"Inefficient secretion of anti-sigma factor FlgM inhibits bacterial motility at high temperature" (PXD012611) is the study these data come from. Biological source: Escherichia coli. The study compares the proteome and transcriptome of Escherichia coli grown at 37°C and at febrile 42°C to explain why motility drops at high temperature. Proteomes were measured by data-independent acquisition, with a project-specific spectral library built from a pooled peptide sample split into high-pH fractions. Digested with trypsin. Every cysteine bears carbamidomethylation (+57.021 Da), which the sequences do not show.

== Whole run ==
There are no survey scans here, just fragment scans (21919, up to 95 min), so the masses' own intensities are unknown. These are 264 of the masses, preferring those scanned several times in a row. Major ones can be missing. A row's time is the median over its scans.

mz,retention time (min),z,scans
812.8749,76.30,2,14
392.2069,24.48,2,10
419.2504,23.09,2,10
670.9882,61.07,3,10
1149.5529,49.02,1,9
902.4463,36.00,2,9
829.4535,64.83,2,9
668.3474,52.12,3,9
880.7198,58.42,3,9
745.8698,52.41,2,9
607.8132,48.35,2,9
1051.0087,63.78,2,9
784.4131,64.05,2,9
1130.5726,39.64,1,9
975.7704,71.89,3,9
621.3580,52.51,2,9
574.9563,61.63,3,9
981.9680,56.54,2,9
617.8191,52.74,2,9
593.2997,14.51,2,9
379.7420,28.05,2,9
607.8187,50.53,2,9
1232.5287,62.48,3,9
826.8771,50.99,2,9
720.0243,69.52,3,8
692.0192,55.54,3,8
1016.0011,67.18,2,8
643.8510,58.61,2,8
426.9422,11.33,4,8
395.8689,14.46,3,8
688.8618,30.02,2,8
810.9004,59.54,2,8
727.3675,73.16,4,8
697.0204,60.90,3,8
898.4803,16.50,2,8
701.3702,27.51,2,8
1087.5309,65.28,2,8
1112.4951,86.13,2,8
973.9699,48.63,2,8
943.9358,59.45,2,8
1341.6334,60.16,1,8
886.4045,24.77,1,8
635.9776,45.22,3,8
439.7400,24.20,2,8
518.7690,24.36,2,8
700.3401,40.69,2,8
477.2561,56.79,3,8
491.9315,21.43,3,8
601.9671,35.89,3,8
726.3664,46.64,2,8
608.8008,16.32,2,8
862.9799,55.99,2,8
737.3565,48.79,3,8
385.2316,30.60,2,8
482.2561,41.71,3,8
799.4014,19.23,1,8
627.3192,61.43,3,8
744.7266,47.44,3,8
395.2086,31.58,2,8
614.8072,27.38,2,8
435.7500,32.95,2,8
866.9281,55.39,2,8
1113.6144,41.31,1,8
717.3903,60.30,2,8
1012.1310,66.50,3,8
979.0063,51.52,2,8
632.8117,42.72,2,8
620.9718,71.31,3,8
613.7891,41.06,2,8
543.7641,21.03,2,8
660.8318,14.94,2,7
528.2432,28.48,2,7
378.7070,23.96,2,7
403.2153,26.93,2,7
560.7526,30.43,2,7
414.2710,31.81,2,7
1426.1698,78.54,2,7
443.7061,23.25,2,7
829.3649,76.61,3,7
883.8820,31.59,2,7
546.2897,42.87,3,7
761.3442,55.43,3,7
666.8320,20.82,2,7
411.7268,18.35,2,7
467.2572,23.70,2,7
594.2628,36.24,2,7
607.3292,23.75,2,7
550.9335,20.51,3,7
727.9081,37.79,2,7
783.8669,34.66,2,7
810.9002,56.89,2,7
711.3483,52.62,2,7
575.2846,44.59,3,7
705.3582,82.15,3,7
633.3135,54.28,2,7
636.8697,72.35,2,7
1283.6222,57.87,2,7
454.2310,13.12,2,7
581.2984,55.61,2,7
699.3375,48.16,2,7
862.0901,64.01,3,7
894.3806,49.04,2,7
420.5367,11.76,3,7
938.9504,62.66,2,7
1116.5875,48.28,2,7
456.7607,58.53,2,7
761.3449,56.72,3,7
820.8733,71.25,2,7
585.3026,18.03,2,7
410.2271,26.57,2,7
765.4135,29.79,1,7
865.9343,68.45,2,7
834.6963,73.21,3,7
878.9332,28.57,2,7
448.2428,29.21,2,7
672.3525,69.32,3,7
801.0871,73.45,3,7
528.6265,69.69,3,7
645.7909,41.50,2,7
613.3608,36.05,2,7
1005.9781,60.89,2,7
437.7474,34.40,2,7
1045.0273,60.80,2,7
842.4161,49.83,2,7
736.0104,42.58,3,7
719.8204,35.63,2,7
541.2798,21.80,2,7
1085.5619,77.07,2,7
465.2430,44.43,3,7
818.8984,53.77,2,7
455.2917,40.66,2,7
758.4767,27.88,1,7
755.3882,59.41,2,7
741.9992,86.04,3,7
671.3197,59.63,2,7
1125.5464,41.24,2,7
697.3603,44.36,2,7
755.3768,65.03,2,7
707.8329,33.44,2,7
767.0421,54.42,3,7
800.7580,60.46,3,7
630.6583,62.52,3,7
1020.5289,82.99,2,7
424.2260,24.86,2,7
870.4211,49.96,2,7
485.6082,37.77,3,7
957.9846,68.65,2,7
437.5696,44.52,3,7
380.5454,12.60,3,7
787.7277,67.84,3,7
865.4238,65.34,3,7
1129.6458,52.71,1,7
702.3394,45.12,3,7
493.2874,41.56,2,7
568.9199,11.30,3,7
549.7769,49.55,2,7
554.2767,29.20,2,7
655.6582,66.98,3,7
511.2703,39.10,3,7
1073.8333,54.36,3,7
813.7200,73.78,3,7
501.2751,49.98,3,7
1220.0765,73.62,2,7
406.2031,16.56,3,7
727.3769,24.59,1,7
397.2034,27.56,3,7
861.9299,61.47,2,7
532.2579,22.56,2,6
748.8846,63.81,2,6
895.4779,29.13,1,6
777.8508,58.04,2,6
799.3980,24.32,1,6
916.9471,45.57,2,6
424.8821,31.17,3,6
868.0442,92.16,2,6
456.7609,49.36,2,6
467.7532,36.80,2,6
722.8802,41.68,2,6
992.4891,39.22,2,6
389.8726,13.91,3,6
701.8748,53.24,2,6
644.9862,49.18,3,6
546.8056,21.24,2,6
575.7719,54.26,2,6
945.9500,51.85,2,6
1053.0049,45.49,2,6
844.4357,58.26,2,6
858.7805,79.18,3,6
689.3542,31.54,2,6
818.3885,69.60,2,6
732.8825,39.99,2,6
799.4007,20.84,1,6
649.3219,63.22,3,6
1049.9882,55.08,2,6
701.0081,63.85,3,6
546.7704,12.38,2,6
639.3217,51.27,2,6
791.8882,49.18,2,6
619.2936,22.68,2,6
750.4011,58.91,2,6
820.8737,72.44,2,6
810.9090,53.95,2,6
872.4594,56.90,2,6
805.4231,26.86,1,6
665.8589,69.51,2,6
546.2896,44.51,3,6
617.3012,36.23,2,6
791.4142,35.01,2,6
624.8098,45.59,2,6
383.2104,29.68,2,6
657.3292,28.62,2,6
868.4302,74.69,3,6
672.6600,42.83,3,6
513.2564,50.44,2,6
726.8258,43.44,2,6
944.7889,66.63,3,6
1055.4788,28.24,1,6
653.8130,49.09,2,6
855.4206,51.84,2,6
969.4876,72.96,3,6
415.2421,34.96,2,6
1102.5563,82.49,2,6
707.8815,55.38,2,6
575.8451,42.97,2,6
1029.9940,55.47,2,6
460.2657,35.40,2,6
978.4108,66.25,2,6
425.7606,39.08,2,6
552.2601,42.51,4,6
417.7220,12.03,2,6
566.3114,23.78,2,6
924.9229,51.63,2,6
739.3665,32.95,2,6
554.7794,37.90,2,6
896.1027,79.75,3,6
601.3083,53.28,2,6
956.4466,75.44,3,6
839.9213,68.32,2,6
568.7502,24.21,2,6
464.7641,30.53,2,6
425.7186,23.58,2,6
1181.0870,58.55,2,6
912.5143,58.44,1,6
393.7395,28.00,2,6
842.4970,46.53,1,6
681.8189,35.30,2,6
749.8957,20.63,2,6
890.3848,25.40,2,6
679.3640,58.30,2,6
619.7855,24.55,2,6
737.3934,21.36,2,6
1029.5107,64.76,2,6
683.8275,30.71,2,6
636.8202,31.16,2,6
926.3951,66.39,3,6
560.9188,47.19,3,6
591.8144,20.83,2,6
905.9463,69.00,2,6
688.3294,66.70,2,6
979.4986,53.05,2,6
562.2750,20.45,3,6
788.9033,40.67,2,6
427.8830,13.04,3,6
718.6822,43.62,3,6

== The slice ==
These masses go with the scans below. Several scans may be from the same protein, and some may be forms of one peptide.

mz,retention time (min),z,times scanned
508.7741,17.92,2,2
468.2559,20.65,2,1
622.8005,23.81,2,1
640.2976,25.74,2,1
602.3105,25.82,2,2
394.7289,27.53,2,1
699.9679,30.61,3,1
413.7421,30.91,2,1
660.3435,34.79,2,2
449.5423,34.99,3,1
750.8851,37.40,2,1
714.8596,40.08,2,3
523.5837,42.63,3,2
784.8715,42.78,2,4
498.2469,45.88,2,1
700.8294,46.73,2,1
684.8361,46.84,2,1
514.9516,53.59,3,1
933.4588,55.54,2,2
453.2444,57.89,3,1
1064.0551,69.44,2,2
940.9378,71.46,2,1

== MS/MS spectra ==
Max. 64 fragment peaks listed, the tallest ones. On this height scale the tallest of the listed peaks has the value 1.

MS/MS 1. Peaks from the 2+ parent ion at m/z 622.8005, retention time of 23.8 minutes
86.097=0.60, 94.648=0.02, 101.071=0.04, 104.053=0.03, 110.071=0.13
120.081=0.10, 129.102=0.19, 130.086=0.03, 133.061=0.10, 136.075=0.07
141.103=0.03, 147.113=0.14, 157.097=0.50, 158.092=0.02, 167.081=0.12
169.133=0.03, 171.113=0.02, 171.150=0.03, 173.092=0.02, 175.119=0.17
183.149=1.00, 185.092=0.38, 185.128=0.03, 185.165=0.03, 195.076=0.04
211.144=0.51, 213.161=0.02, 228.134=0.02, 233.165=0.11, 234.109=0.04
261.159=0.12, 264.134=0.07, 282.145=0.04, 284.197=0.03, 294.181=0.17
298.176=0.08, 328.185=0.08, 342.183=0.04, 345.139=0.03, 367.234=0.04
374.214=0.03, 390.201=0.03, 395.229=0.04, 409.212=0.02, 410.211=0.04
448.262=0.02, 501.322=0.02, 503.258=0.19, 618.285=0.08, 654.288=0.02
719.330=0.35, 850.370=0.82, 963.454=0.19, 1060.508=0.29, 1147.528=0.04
Ranked matches:
* PSPIMTDEQAR, secure
Protein: Chaperone SurA (surA, P0ABZ8)
Peak annotations:
m/z 86.097: Imm-L/I
m/z 101.071: Imm-Q
m/z 104.053: Imm-M
m/z 157.097: a2
m/z 158.092: y1-NH3
m/z 167.081: b2-H2O
m/z 175.119: y1
m/z 183.149: int(PI-CO)
m/z 185.092: b2
m/z 211.144: int(PI)
m/z 264.134: b3-H2O
m/z 282.145: b3
m/z 298.176: int(SPI)
m/z 342.183: int(PIM)
m/z 367.234: a4
m/z 374.214: y3
m/z 395.229: b4
m/z 503.258: y4
m/z 618.285: y5
m/z 719.330: y6
m/z 850.370: y7
m/z 963.454: y8
m/z 1060.508: y9

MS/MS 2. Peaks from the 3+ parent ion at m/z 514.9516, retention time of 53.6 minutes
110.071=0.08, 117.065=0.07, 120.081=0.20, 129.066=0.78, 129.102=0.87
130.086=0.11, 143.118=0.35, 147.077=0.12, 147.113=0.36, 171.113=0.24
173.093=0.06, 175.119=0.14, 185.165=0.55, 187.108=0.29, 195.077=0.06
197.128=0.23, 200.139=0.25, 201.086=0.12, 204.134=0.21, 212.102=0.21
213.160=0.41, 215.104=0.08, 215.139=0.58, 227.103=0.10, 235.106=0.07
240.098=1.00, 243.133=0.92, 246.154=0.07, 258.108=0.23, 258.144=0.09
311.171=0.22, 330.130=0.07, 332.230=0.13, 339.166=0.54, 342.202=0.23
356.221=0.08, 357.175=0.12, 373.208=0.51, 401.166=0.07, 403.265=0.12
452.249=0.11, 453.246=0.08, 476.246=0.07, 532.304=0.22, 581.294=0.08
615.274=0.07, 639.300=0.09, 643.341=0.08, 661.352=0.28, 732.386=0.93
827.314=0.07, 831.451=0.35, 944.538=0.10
Ranked matches:
* EQVLEIVAEEAKGK, secure
Protein: N-acetylneuraminate lyase (nanA, P0A6L5)
Peak annotations:
m/z 129.102: y1-H2O
m/z 130.086: y1-NH3
m/z 147.113: y1
m/z 187.108: y2-NH3
m/z 204.134: y2
m/z 240.098: b2-H2O
m/z 258.108: b2
m/z 258.144: y5-NH3²⁺
m/z 330.130: int(AEE)
m/z 332.230: y3
m/z 339.166: b3-H2O
m/z 342.202: int(VLE)
m/z 357.175: b3
m/z 401.166: int(AEEA)
m/z 403.265: y4
m/z 452.249: b4-H2O
m/z 532.304: y5
m/z 581.294: b5-H2O
m/z 643.341: y6-H2O
m/z 661.352: y6
m/z 732.386: y7
m/z 831.451: y8
m/z 944.538: y9

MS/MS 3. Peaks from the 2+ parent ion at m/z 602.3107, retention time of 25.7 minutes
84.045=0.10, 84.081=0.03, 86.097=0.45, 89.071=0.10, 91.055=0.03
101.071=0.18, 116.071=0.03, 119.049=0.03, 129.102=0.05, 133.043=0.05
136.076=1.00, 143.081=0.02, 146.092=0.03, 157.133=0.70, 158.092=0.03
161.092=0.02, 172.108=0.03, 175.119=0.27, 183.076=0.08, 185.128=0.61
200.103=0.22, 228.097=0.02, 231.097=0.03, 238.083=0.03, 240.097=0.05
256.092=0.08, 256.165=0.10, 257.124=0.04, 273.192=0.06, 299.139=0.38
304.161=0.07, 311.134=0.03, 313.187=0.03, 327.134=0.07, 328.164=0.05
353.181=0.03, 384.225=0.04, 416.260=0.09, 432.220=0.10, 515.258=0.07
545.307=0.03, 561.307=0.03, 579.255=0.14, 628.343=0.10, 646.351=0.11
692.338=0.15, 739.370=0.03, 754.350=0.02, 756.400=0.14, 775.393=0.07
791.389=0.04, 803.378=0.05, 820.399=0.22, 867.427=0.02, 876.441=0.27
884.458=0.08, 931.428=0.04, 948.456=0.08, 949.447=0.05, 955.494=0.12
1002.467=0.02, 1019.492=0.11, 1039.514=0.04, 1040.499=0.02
Ranked matches:
* ALAQQLM[Oxidation]QER, secure
Protein: N-acetylneuraminate lyase (nanA, P0A6L5)
Peak annotations:
m/z 84.045: Imm-E-H2O
m/z 86.097: Imm-L/I
m/z 101.071: Imm-Q
m/z 157.133: a2
m/z 158.092: y1-NH3
m/z 172.108: int(AQ-CO)
m/z 175.119: y1
m/z 185.128: b2
m/z 200.103: int(AQ)
m/z 256.165: b3
m/z 257.124: int(QQ)
m/z 304.161: y2
m/z 313.187: int(LAQ)
m/z 328.164: int(AQQ)
m/z 384.225: b4
m/z 432.220: y3
m/z 515.258: y4-CH4SO
m/z 579.255: y4
m/z 628.343: y5-CH4SO
m/z 692.338: y5
m/z 756.400: y6-CH4SO
m/z 803.378: y6-NH3
m/z 820.399: y6
m/z 884.458: y7-CH4SO
m/z 931.428: y7-NH3
m/z 948.456: y7
m/z 955.494: y8-CH4SO
m/z 1002.467: y8-NH3
m/z 1019.492: y8

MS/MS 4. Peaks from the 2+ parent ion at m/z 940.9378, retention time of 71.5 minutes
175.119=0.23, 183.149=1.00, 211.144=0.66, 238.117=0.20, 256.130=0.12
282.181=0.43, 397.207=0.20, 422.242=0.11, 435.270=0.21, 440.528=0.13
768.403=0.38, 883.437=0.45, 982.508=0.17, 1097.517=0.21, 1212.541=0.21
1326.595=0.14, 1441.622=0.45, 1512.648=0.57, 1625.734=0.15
Ranked matches:
* GTPLADNDDVDAFDFIR, secure
Protein: Biotin synthase (bioB, Q8X825)
Peak annotations:
m/z 175.119: y1
m/z 183.149: int(PL-CO)
m/z 211.144: int(PL)
m/z 238.117: b3-H2O
m/z 256.130: b3
m/z 282.181: int(PLA)
m/z 397.207: int(PLAD)
m/z 422.242: b5-H2O
m/z 435.270: y3
m/z 768.403: y6
m/z 883.437: y7
m/z 982.508: y8
m/z 1097.517: y9
m/z 1212.541: y10
m/z 1326.595: y11
m/z 1441.622: y12
m/z 1512.648: y13
m/z 1625.734: y14

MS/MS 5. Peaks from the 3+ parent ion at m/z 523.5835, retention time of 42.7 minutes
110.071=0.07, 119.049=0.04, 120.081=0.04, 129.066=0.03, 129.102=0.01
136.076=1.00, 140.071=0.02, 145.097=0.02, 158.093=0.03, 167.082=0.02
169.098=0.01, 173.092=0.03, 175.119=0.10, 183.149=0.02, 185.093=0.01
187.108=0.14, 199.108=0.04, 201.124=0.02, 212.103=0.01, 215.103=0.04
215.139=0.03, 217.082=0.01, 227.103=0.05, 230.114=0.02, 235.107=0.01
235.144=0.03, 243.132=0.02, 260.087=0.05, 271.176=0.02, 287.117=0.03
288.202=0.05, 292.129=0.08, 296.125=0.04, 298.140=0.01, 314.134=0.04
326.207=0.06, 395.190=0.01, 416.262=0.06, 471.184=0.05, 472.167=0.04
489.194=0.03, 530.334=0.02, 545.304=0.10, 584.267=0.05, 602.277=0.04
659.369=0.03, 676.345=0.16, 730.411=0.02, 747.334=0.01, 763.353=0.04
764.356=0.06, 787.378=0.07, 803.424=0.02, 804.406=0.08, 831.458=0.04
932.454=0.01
Ranked matches:
* QTSGDLYQMEQIR, secure
Protein: N-acetylneuraminate lyase (nanA, P0A6L5)
Peak annotations:
m/z 136.076: Imm-Y
m/z 158.093: y1-NH3
m/z 175.119: y1
m/z 212.103: b2-H2O
m/z 230.114: b2
m/z 260.087: int(SGD)
m/z 271.176: y2-NH3
m/z 288.202: y2
m/z 292.129: int(YQ)
m/z 416.262: y3
m/z 471.184: b5-H2O
m/z 472.167: b5-NH3
m/z 489.194: b5
m/z 545.304: y4
m/z 584.267: b6-H2O
m/z 602.277: b6
m/z 676.345: y5
m/z 747.334: b7-H2O
m/z 787.378: y6-NH3
m/z 804.406: y6

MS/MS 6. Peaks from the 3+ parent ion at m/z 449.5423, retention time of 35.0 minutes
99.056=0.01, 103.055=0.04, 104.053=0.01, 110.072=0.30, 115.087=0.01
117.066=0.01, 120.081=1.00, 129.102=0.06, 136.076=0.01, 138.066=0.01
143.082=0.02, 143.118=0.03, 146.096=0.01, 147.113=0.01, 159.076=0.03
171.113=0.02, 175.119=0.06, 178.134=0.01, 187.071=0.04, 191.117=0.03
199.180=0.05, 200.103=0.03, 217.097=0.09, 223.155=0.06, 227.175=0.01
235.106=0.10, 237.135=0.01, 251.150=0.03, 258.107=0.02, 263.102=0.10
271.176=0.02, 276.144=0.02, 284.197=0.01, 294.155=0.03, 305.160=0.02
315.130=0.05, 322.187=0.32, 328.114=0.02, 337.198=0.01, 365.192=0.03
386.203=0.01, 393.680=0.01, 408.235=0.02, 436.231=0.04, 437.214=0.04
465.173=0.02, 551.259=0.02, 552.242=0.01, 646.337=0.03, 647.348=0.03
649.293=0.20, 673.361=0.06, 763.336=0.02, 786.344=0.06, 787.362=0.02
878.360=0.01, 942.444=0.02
Ranked matches:
* FDAAGVHPDDFR, secure
Protein: Phenylacetate-coenzyme A ligase (paaK, P76085)
Peak annotations:
m/z 110.072: Imm-H
m/z 115.087: int(AA-CO)
m/z 120.081: Imm-F
m/z 143.082: int(AA)
m/z 159.076: int(DA-CO)
m/z 175.119: y1
m/z 187.071: int(DA)
m/z 200.103: int(AAG)
m/z 235.106: a2
m/z 237.135: int(VH)
m/z 258.107: int(DAA)
m/z 263.102: b2
m/z 294.155: int(GVH)
m/z 305.160: y2-NH3
m/z 315.130: int(DAAG)
m/z 322.187: y2
m/z 328.114: int(PDD)
m/z 365.192: int(AGVH)
m/z 393.680: y6²⁺
m/z 437.214: y3
m/z 465.173: int(HPDD)
m/z 552.242: y4
m/z 649.293: y5
m/z 786.344: y6
m/z 942.444: y8

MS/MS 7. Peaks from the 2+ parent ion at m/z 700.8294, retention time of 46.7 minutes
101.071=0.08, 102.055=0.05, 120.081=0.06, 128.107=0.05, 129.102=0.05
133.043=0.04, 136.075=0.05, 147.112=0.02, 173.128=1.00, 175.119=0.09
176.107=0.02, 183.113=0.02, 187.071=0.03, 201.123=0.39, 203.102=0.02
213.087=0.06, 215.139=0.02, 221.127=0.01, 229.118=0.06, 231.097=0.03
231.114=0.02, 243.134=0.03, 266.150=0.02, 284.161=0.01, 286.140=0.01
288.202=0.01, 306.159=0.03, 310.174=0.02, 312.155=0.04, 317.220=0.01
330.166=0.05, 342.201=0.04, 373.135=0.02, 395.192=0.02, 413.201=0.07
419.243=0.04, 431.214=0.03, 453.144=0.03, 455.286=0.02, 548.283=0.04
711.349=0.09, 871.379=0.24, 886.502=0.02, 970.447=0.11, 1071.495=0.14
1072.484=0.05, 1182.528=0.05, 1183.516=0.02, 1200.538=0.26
Ranked matches:
* TVETVCYEIMR, secure
Protein: Ribonuclease G (rng, P0A9J2)
Peak annotations:
m/z 102.055: Imm-E
m/z 133.043: Imm-C(cam)
m/z 136.075: Imm-Y
m/z 173.128: a2
m/z 175.119: y1
m/z 183.113: b2-H2O
m/z 201.123: b2
m/z 203.102: int(ET-CO)
m/z 213.087: int(ET-H2O)
m/z 215.139: int(EI-CO)
m/z 229.118: int(VE)
m/z 231.097: int(ET)
m/z 243.134: int(EI)
m/z 306.159: y2
m/z 312.155: b3-H2O
m/z 330.166: b3
m/z 413.201: b4-H2O
m/z 419.243: y3
m/z 431.214: b4
m/z 453.144: int(CYE)
m/z 548.283: y4
m/z 711.349: y5
m/z 871.379: y6
m/z 970.447: y7
m/z 1071.495: y8
m/z 1182.528: y9-H2O
m/z 1183.516: y9-NH3
m/z 1200.538: y9

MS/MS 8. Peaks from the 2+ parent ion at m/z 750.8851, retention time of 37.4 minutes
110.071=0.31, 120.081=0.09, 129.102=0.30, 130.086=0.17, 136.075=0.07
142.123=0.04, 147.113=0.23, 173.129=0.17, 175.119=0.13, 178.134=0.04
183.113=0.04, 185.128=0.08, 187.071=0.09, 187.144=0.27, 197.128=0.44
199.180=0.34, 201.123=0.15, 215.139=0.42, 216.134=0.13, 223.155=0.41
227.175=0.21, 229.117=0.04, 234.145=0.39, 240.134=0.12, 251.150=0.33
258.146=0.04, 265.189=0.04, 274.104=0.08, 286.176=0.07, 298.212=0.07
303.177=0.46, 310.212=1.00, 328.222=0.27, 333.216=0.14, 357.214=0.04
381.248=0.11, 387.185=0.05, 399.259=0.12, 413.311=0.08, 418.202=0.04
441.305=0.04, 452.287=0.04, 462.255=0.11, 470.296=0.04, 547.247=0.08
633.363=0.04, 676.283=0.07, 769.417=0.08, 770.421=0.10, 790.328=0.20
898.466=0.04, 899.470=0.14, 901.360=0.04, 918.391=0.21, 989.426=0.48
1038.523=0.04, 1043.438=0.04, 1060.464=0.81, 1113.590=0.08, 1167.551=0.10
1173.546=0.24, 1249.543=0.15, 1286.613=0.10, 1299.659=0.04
Ranked matches:
* ITLIAAQNEEDGAR, secure
Protein: 3-deoxy-D-manno-octulosonic acid transferase (waaA, P0AC77)
Peak annotations:
m/z 175.119: y1
m/z 185.128: int(IA)
m/z 187.144: a2
m/z 197.128: b2-H2O
m/z 199.180: int(LI-CO)
m/z 215.139: b2
m/z 227.175: int(LI)
m/z 298.212: int(LIA)
m/z 303.177: y3
m/z 310.212: b3-H2O
m/z 328.222: b3
m/z 399.259: int(TLIA)
m/z 413.311: a4
m/z 418.202: y4
m/z 441.305: b4
m/z 547.247: y5
m/z 676.283: y6
m/z 790.328: y7
m/z 901.360: y8-NH3
m/z 918.391: y8
m/z 989.426: y9
m/z 1043.438: y10-NH3
m/z 1060.464: y10
m/z 1173.546: y11

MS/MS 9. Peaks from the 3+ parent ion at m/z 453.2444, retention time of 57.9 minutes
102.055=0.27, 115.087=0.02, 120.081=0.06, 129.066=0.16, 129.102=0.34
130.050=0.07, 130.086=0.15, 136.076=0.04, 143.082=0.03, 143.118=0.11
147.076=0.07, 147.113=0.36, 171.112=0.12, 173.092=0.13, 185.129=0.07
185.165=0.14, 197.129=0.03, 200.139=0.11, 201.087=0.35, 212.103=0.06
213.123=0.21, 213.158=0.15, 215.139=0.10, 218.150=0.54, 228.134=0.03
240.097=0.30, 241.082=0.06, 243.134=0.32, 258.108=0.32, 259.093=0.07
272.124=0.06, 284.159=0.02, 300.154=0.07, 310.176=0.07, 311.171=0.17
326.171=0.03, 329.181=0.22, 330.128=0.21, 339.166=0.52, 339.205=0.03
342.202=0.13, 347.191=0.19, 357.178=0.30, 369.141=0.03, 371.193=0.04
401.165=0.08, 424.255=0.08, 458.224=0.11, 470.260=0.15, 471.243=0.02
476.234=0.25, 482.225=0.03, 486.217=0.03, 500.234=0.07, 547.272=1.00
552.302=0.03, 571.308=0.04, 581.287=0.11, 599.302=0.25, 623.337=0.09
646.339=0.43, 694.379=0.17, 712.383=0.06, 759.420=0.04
Relative to scan 2, the neutral mass is about 185.12 Da lighter. Recurring here: scan 2's b2, b3 and y1. Moved by the same mass: scan 2's y4 to 218.150 (y2 here), y5 to 347.191 (y3 here), y6 to 476.234 (y4 here), y7 to 547.272 (y5 here), y8 to 646.339 (y6 here).
Ranked matches:
* EQVLEIVAEEAK, secure
Protein: N-acetylneuraminate lyase (nanA, P0A6L5)
Peak annotations:
m/z 102.055: a1
m/z 129.102: y1-H2O
m/z 130.086: y1-NH3
m/z 143.118: int(VA-CO)
m/z 147.113: y1
m/z 171.112: int(VA)
m/z 173.092: int(AE-CO)
m/z 185.165: int(VL-CO)
m/z 200.139: y2-H2O
m/z 201.087: int(AE)
m/z 213.158: int(VL)
m/z 215.139: int(LE-CO)
m/z 218.150: y2
m/z 228.134: int(QV)
m/z 240.097: b2-H2O
m/z 241.082: b2-NH3
m/z 243.134: int(LE)
m/z 258.108: b2
m/z 259.093: int(EE)
m/z 300.154: int(VAE)
m/z 329.181: a3
m/z 330.128: int(AEE)
m/z 339.166: b3-H2O
m/z 342.202: int(VLE)
m/z 347.191: y3
m/z 357.178: b3
m/z 401.165: int(AEEA)
m/z 458.224: y4-H2O
m/z 470.260: b4
m/z 476.234: y4
m/z 547.272: y5
m/z 571.308: a5
m/z 581.287: b5-H2O
m/z 599.302: b5
m/z 646.339: y6
m/z 694.379: b6-H2O
m/z 712.383: b6
m/z 759.420: y7

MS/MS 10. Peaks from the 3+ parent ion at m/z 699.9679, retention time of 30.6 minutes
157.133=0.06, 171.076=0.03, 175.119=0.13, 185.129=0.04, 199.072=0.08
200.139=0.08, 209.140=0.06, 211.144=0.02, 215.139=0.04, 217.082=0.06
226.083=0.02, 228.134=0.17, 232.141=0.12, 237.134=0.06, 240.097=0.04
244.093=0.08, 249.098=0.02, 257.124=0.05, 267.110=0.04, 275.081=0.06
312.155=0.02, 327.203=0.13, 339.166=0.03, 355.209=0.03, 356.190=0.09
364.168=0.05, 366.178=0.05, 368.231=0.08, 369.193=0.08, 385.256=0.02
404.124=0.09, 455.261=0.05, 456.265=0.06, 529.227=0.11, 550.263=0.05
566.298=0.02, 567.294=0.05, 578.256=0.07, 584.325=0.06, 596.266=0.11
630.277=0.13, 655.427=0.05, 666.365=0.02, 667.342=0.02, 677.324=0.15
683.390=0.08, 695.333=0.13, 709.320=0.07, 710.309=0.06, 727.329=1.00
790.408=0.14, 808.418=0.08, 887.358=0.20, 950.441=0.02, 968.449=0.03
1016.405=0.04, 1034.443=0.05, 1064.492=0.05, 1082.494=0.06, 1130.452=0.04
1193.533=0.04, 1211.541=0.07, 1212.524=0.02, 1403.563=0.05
Ranked matches:
* ESIEHVLCNECPTCHGR, secure
Protein: Ribonuclease G (rng, P0A9J2)
Peak annotations:
m/z 175.119: y1
m/z 199.072: b2-H2O
m/z 209.140: int(HV-CO)
m/z 217.082: b2
m/z 226.083: int(NE-H2O)
m/z 232.141: y2
m/z 237.134: int(HV)
m/z 244.093: int(NE)
m/z 249.098: int(EH-H2O)
m/z 267.110: int(EH)
m/z 275.081: int(CN)
m/z 312.155: b3-H2O
m/z 339.166: b6-H2O²⁺
m/z 364.168: y6²⁺
m/z 366.178: int(EHV)
m/z 404.124: int(CNE)
m/z 529.227: y4
m/z 578.256: b5-H2O
m/z 596.266: b5
m/z 630.277: y5
m/z 667.342: a6
m/z 677.324: b6-H2O
m/z 695.333: b6
m/z 709.320: y6-H2O
m/z 710.309: y6-NH3
m/z 727.329: y6
m/z 790.408: b7-H2O
m/z 808.418: b7
m/z 887.358: y7
m/z 950.441: b8-H2O
m/z 968.449: b8
m/z 1016.405: y8
m/z 1064.492: b9-H2O
m/z 1082.494: b9
m/z 1130.452: y9
m/z 1193.533: b10-H2O
m/z 1211.541: b10
m/z 1403.563: y11

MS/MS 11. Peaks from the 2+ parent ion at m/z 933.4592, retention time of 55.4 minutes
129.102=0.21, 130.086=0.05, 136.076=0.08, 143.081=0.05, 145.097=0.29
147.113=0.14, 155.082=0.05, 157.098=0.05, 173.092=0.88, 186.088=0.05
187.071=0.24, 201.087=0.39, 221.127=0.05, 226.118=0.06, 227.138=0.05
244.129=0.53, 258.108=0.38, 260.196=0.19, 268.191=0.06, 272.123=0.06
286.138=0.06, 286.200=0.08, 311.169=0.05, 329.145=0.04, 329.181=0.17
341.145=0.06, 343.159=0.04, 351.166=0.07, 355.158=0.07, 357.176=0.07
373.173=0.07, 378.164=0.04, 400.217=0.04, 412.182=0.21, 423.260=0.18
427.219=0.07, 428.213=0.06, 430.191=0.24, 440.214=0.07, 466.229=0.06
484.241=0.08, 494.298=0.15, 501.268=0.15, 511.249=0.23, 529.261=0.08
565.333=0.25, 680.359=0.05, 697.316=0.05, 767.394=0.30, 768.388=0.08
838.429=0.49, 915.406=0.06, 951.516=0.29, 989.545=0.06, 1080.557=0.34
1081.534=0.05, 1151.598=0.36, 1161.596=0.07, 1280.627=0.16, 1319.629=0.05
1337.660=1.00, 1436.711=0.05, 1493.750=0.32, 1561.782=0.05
Ranked matches:
* TAAEGVGEAELASDAAYLK, secure
Protein: Ribonuclease G (rng, P0A9J2)
Peak annotations:
m/z 129.102: y1-H2O
m/z 130.086: y1-NH3
m/z 136.076: Imm-Y
m/z 143.081: int(AA)
m/z 145.097: a2
m/z 147.113: y1
m/z 155.082: b2-H2O
m/z 157.098: int(GV)
m/z 173.092: b2
m/z 187.071: int(EG)
m/z 201.087: int(AE)
m/z 226.118: b3-H2O
m/z 244.129: b3
m/z 258.108: int(AEG)
m/z 260.196: y2
m/z 272.123: int(AAE)
m/z 286.138: int(EGV)
m/z 329.145: int(AAEG)
m/z 343.159: int(EGVG)
m/z 355.158: b4-H2O
m/z 357.176: int(AEGV)
m/z 373.173: b4
m/z 412.182: b5-H2O
m/z 423.260: y3
m/z 430.191: b5
m/z 494.298: y4
m/z 501.268: a6
m/z 511.249: b6-H2O
m/z 529.261: b6
m/z 565.333: y5
m/z 680.359: y6
m/z 697.316: b8-H2O
m/z 767.394: y7
m/z 838.429: y8
m/z 915.406: b10
m/z 951.516: y9
m/z 1080.557: y10
m/z 1151.598: y11
m/z 1280.627: y12
m/z 1337.660: y13
m/z 1493.750: y15

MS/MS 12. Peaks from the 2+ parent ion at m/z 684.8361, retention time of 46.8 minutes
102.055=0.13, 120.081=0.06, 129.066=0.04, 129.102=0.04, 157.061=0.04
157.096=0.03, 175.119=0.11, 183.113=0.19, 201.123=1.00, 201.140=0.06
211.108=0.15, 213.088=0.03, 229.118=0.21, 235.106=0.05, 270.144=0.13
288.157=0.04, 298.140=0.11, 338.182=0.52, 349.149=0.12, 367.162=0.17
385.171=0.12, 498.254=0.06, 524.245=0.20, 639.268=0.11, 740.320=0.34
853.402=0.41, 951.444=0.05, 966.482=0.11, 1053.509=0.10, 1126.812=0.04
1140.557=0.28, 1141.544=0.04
Ranked matches:
* EVSSLLTDADYR, secure
Protein: 3-deoxy-D-manno-octulosonic acid transferase (waaA, P0AC77)
Peak annotations:
m/z 102.055: a1
m/z 175.119: y1
m/z 201.123: a2
m/z 211.108: b2-H2O
m/z 229.118: b2
m/z 288.157: a3
m/z 298.140: b3-H2O
m/z 338.182: y2
m/z 385.171: b4-H2O
m/z 498.254: b5-H2O
m/z 524.245: y4
m/z 639.268: y5
m/z 740.320: y6
m/z 853.402: y7
m/z 966.482: y8
m/z 1053.509: y9
m/z 1140.557: y10

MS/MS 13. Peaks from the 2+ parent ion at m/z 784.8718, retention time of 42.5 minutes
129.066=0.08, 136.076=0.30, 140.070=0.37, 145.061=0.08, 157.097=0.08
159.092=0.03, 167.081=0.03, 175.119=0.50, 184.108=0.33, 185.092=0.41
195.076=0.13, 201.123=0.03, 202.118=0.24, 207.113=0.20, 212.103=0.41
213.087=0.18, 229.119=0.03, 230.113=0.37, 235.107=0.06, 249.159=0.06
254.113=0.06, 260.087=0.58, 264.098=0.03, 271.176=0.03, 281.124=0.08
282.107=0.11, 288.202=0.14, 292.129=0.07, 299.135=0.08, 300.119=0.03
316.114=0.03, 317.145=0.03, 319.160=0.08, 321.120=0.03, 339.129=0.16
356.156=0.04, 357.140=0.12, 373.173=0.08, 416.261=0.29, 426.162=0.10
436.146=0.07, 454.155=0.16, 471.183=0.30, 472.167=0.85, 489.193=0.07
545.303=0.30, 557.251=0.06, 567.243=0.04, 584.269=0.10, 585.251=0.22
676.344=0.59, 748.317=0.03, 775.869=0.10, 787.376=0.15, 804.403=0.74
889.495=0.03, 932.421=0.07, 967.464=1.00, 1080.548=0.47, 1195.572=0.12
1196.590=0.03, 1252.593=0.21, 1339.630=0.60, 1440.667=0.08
Same neutral mass as scan 5, at another charge and at about the same time. Shared peaks include that scan's b2, b5, y1, y2, y3, y4, y5 and y6.
Ranked matches:
* QTSGDLYQMEQIR, secure
Protein: N-acetylneuraminate lyase (nanA, P0A6L5)
Peak annotations:
m/z 136.076: Imm-Y
m/z 145.061: int(SG)
m/z 175.119: y1
m/z 201.123: int(DL-CO)
m/z 202.118: a2
m/z 212.103: b2-H2O
m/z 213.087: b2-NH3
m/z 229.119: int(DL)
m/z 230.113: b2
m/z 260.087: int(SGD)
m/z 271.176: y2-NH3
m/z 288.202: y2
m/z 292.129: int(YQ)
m/z 299.135: b3-H2O
m/z 300.119: b3-NH3
m/z 317.145: b3
m/z 356.156: b4-H2O
m/z 357.140: b4-NH3
m/z 373.173: int(SGDL)
m/z 416.261: y3
m/z 471.183: b5-H2O
m/z 472.167: b5-NH3
m/z 489.193: b5
m/z 545.303: y4
m/z 584.269: b6-H2O
m/z 585.251: b6-NH3
m/z 676.344: y5
m/z 748.317: b7-NH3
m/z 775.869: precursor-H2O²⁺
m/z 787.376: y6-NH3
m/z 804.403: y6
m/z 967.464: y7
m/z 1080.548: y8
m/z 1195.572: y9
m/z 1252.593: y10
m/z 1339.630: y11
m/z 1440.667: y12

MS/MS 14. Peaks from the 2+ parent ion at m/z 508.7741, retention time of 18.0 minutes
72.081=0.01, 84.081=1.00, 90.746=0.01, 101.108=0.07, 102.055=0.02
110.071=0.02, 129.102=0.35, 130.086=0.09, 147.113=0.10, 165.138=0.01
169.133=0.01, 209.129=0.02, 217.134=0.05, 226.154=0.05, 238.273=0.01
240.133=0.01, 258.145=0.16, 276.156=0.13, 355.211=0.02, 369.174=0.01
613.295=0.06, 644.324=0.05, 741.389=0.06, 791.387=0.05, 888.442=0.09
Ranked matches:
* KPFGPVDEK, secure
Protein: N-acetylneuraminate lyase (nanA, P0A6L5)
Peak annotations:
m/z 72.081: Imm-V
m/z 84.081: Imm-K-NH3
m/z 101.108: a1
m/z 102.055: Imm-E
m/z 129.102: y1-H2O
m/z 130.086: y1-NH3
m/z 147.113: y1
m/z 209.129: b2-NH3
m/z 226.154: b2
m/z 258.145: y2-H2O
m/z 276.156: y2
m/z 355.211: b3-H2O
m/z 369.174: int(GPVD)
m/z 613.295: int(PFGPVD)
m/z 644.324: y6
m/z 741.389: b7
m/z 791.387: y7
m/z 888.442: y8

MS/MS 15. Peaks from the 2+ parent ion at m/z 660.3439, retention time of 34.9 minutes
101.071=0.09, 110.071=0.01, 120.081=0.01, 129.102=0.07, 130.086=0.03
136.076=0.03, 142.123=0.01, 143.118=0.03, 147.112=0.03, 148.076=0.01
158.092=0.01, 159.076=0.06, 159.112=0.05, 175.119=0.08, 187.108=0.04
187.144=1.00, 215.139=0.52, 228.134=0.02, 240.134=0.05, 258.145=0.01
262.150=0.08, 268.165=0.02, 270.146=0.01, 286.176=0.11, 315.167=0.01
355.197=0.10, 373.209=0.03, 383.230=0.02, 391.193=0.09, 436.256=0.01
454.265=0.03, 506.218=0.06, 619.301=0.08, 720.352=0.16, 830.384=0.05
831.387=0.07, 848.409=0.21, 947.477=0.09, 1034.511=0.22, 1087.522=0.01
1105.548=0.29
Ranked matches:
* TLASVQTLDESR, secure
Protein: Probable acrylyl-CoA reductase AcuI (acuI, P26646)
Peak annotations:
m/z 101.071: Imm-Q
m/z 158.092: y1-NH3
m/z 159.076: int(AS)
m/z 159.112: int(SV-CO)
m/z 175.119: y1
m/z 187.108: int(SV)
m/z 187.144: a2
m/z 215.139: b2
m/z 228.134: int(VQ)
m/z 240.134: int(ASV-H2O)
m/z 258.145: int(ASV)
m/z 262.150: y2
m/z 268.165: b3-H2O
m/z 286.176: b3
m/z 315.167: int(SVQ)
m/z 355.197: b4-H2O
m/z 373.209: b4
m/z 391.193: y3
m/z 454.265: b5-H2O
m/z 506.218: y4
m/z 619.301: y5
m/z 720.352: y6
m/z 831.387: y7-NH3
m/z 848.409: y7
m/z 947.477: y8
m/z 1034.511: y9
m/z 1105.548: y10

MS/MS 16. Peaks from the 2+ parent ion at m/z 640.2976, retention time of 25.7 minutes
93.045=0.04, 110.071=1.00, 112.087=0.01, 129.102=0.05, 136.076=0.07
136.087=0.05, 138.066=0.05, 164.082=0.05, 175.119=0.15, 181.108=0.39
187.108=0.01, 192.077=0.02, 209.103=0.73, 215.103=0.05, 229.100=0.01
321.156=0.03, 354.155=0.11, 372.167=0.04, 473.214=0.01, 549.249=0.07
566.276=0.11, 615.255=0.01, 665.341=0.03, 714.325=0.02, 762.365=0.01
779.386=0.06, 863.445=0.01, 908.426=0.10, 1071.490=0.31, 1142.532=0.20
Ranked matches:
* HAYENVPMYR, secure
Protein: Phenylacetate-coenzyme A ligase (paaK, P76085)
Peak annotations:
m/z 110.071: Imm-H
m/z 112.087: Imm-R-NH3
m/z 136.076: Imm-Y
m/z 175.119: y1
m/z 181.108: a2
m/z 209.103: b2
m/z 229.100: int(PM)
m/z 321.156: y2-NH3
m/z 354.155: b3-H2O
m/z 372.167: b3
m/z 549.249: y4-NH3
m/z 566.276: y4
m/z 615.255: b5
m/z 665.341: y5
m/z 714.325: b6
m/z 762.365: y6-NH3
m/z 779.386: y6
m/z 908.426: y7
m/z 1071.490: y8
m/z 1142.532: y9

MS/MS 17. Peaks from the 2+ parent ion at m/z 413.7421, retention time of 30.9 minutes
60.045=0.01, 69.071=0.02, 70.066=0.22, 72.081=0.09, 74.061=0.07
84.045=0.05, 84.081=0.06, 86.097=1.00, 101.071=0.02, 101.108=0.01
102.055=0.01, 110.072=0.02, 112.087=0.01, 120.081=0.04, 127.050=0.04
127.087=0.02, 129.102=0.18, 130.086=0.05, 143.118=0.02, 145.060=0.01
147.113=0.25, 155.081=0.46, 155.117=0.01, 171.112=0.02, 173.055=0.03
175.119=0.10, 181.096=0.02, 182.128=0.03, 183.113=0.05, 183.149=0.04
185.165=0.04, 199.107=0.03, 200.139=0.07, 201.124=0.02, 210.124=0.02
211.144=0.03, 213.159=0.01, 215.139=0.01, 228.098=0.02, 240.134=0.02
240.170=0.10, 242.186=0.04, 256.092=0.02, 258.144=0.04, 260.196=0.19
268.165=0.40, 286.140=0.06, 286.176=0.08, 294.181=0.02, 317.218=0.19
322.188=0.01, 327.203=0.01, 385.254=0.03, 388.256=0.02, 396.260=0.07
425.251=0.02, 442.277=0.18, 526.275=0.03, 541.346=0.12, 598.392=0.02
Ranked matches:
* GDIVGPIR, secure
Protein: Chaperone SurA (surA, P0ABZ8)
Peak annotations:
m/z 70.066: Imm-P
m/z 72.081: Imm-V
m/z 86.097: Imm-L/I
m/z 112.087: Imm-R-NH3
m/z 145.060: a2
m/z 173.055: b2
m/z 175.119: y1
m/z 258.144: a3
m/z 268.165: int(GPI)
m/z 286.140: b3
m/z 385.254: y3
m/z 425.251: y4-NH3
m/z 442.277: y4
m/z 541.346: y5

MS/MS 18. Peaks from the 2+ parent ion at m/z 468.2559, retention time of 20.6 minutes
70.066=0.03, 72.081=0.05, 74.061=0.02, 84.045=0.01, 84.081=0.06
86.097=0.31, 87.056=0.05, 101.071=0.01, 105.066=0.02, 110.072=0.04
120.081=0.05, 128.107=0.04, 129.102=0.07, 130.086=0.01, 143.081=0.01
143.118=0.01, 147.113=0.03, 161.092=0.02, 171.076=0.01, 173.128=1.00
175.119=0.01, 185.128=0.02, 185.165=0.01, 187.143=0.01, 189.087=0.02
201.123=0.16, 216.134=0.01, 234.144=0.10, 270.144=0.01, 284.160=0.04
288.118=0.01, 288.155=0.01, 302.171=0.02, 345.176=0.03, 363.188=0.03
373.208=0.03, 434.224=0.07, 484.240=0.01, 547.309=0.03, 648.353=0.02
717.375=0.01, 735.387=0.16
Ranked matches:
* SISTIAESK, secure
Protein: Glutamate decarboxylase beta (gadB, P69911)
Peak annotations:
m/z 74.061: Imm-T
m/z 84.045: Imm-E-H2O
m/z 84.081: Imm-K-NH3
m/z 86.097: Imm-L/I
m/z 129.102: y1-H2O
m/z 130.086: y1-NH3
m/z 147.113: y1
m/z 161.092: int(ST-CO)
m/z 171.076: int(ST-H2O)
m/z 173.128: a2
m/z 185.128: int(IA)
m/z 189.087: int(ST)
m/z 201.123: b2
m/z 216.134: y2-H2O
m/z 234.144: y2
m/z 270.144: b3-H2O
m/z 284.160: int(IST-H2O)
m/z 288.118: int(AES)
m/z 288.155: b3
m/z 302.171: int(IST)
m/z 345.176: y3-H2O
m/z 363.188: y3
m/z 373.208: int(STIA)
m/z 434.224: y4
m/z 547.309: y5
m/z 648.353: y6
m/z 717.375: y7-H2O
m/z 735.387: y7

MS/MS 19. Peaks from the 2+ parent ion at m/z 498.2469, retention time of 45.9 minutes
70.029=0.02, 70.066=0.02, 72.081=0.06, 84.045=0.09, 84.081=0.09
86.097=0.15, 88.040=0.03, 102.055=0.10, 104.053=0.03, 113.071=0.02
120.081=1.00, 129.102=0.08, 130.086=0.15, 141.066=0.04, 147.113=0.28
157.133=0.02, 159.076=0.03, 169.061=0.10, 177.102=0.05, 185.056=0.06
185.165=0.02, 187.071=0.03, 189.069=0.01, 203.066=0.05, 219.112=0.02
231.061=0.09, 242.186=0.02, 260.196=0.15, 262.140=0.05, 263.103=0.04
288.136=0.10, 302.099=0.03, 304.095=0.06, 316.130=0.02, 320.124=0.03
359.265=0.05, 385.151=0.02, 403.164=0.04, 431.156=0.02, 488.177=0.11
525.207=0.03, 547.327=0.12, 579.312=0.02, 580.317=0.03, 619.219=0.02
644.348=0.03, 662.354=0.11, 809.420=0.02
Ranked matches:
* EGFN[Deamidated]GMVIK, secure
Protein: Serine transporter SdaC (sdaC, P0AAD7)
Peak annotations:
m/z 72.081: Imm-V
m/z 84.045: Imm-E-H2O
m/z 84.081: Imm-K-NH3
m/z 86.097: Imm-L/I
m/z 102.055: a1
m/z 104.053: Imm-M
m/z 120.081: Imm-F
m/z 129.102: y1-H2O
m/z 130.086: y1-NH3
m/z 147.113: y1
m/z 159.076: a2
m/z 169.061: b2-H2O
m/z 187.071: b2
m/z 189.069: int(GM)
m/z 242.186: y2-H2O
m/z 260.196: y2
m/z 263.103: int(FN[Deamidated])
m/z 288.136: int(GMV)
m/z 304.095: int(N[Deamidated]GM)
m/z 316.130: b3-H2O
m/z 320.124: int(GFN[Deamidated])
m/z 359.265: y3
m/z 403.164: int(N[Deamidated]GMV)
m/z 431.156: b4-H2O
m/z 488.177: b5-H2O
m/z 547.327: y5
m/z 619.219: b6-H2O
m/z 662.354: y6
m/z 809.420: y7

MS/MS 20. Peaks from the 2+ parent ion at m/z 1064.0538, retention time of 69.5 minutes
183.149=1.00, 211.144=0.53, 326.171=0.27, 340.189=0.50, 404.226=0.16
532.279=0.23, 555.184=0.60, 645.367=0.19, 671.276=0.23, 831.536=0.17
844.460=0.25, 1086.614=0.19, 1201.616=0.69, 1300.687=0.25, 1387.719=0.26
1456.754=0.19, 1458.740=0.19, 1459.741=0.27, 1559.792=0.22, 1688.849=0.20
Ranked matches:
* LDPIETASVDELQALQTQR, secure
Protein: Phenylacetate-coenzyme A ligase (paaK, P76085)
Peak annotations:
m/z 183.149: int(PI-CO)
m/z 211.144: int(PI)
m/z 326.171: b3
m/z 340.189: int(PIE)
m/z 404.226: y3
m/z 532.279: y4
m/z 645.367: y5
m/z 844.460: y7
m/z 1201.616: y10
m/z 1300.687: y11
m/z 1387.719: y12
m/z 1458.740: y13
m/z 1459.741: y13 isotope
m/z 1559.792: y14
m/z 1688.849: y15

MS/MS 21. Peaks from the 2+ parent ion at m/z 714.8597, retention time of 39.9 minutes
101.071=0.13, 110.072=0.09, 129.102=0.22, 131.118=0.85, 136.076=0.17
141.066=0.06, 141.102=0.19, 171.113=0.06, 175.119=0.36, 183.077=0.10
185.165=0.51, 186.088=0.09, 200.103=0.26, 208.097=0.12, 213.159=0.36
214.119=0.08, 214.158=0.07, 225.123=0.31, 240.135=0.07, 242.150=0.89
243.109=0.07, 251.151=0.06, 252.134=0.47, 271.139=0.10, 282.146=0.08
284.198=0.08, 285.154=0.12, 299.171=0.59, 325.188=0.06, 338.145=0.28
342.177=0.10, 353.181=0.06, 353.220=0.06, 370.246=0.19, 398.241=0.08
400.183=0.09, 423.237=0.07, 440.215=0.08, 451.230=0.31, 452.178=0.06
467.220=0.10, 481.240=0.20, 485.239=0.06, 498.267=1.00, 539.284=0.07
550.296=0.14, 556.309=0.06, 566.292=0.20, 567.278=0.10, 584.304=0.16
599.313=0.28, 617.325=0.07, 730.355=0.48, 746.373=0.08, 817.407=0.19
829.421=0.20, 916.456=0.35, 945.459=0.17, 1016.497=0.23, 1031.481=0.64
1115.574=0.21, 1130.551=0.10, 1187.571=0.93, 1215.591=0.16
Ranked matches:
* LQGVDSVMTPPER, secure
Protein: Probable acrylyl-CoA reductase AcuI (acuI, P26646)
Peak annotations:
m/z 101.071: Imm-Q
m/z 175.119: y1
m/z 186.088: int(QG)
m/z 214.158: a2
m/z 225.123: b2-NH3
m/z 242.150: b2
m/z 282.146: b3-NH3
m/z 285.154: int(QGV)
m/z 299.171: b3
m/z 370.246: a4
m/z 398.241: b4
m/z 400.183: int(QGVD)
m/z 481.240: y4-NH3
m/z 498.267: y4
m/z 599.313: y5
m/z 730.355: y6
m/z 829.421: y7
m/z 916.456: y8
m/z 1031.481: y9
m/z 1130.551: y10
m/z 1187.571: y11

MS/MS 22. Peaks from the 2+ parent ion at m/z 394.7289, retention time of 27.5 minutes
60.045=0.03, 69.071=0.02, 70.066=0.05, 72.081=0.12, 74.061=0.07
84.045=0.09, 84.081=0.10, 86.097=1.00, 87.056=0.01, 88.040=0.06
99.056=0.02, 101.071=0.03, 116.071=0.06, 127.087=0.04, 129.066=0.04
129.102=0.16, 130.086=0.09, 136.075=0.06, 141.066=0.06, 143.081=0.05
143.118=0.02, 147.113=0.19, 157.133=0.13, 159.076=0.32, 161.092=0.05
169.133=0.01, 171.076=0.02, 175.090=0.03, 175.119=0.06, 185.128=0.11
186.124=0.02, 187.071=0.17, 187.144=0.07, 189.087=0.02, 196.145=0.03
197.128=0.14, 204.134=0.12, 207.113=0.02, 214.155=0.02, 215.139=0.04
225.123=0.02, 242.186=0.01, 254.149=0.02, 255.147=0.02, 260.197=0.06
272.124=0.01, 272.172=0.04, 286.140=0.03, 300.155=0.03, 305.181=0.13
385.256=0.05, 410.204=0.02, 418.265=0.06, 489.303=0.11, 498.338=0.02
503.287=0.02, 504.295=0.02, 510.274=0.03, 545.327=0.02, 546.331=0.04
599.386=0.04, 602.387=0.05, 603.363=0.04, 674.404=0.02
Ranked matches:
* DALAITGK, secure
Protein: Probable acrylyl-CoA reductase AcuI (acuI, P26646)
Peak annotations:
m/z 74.061: Imm-T
m/z 84.081: Imm-K-NH3
m/z 86.097: Imm-L/I
m/z 88.040: a1
m/z 129.102: y1-H2O
m/z 130.086: y1-NH3
m/z 147.113: y1
m/z 157.133: int(AL-CO)
m/z 159.076: a2
m/z 185.128: int(AL)
m/z 186.124: y2-H2O
m/z 187.071: b2
m/z 187.144: int(IT-CO)
m/z 197.128: int(IT-H2O)
m/z 204.134: y2
m/z 215.139: int(IT)
m/z 300.155: b3
m/z 305.181: y3
m/z 418.265: y4
m/z 489.303: y5
m/z 602.387: y6

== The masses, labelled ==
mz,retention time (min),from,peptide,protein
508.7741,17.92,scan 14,KPFGPVDEK,nanA
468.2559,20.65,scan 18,SISTIAESK,gadB
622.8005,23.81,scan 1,PSPIMTDEQAR,surA
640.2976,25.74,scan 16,HAYENVPMYR,paaK
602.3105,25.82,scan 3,ALAQQLM[Oxidation]QER,nanA
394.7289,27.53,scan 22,DALAITGK,acuI
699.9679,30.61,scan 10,ESIEHVLCNECPTCHGR,rng
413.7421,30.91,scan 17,GDIVGPIR,surA
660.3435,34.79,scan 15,TLASVQTLDESR,acuI
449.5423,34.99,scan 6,FDAAGVHPDDFR,paaK
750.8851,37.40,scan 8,ITLIAAQNEEDGAR,waaA
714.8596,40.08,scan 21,LQGVDSVMTPPER,acuI
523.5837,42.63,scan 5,QTSGDLYQMEQIR,nanA
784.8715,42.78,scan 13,QTSGDLYQMEQIR,nanA
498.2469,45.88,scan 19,EGFN[Deamidated]GMVIK,sdaC
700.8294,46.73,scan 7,TVETVCYEIMR,rng
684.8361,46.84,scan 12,EVSSLLTDADYR,waaA
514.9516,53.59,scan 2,EQVLEIVAEEAKGK,nanA
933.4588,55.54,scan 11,TAAEGVGEAELASDAAYLK,rng
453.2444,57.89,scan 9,EQVLEIVAEEAK,nanA
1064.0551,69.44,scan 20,LDPIETASVDELQALQTQR,paaK
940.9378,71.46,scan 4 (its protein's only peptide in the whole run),GTPLADNDDVDAFDFIR,bioB (rests on one peptide)

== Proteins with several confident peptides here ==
- Scans 1 and 17: 2 peptides of Chaperone SurA (surA, P0ABZ8). These scans cover residues 253-260 and 294-304 of its 428 residues.
- Scans 2, 3, 5, 9, 13 and 14: 5 peptides of N-acetylneuraminate lyase (nanA, P0A6L5). These scans cover residues 60-73, 166-178, 272-280 and 287-296 of its 297 residues.
- Scans 6, 16 and 20: 3 peptides of Phenylacetate-coenzyme A ligase (paaK, P76085). These scans cover residues 7-25, 32-41 and 44-55 of its 437 residues.
- Scans 7, 10 and 11: 3 peptides of Ribonuclease G (rng, P0A9J2). These scans cover residues 172-190, 395-411 and 416-426 of its 489 residues.
- Scans 8 and 12: 2 peptides of 3-deoxy-D-manno-octulosonic acid transferase (waaA, P0AC77). These scans cover residues 177-190 and 380-391 of its 425 residues.
- Scans 15, 21 and 22: 3 peptides of Probable acrylyl-CoA reductase AcuI (acuI, P26646). These scans cover residues 13-24, 43-50 and 262-274 of its 324 residues.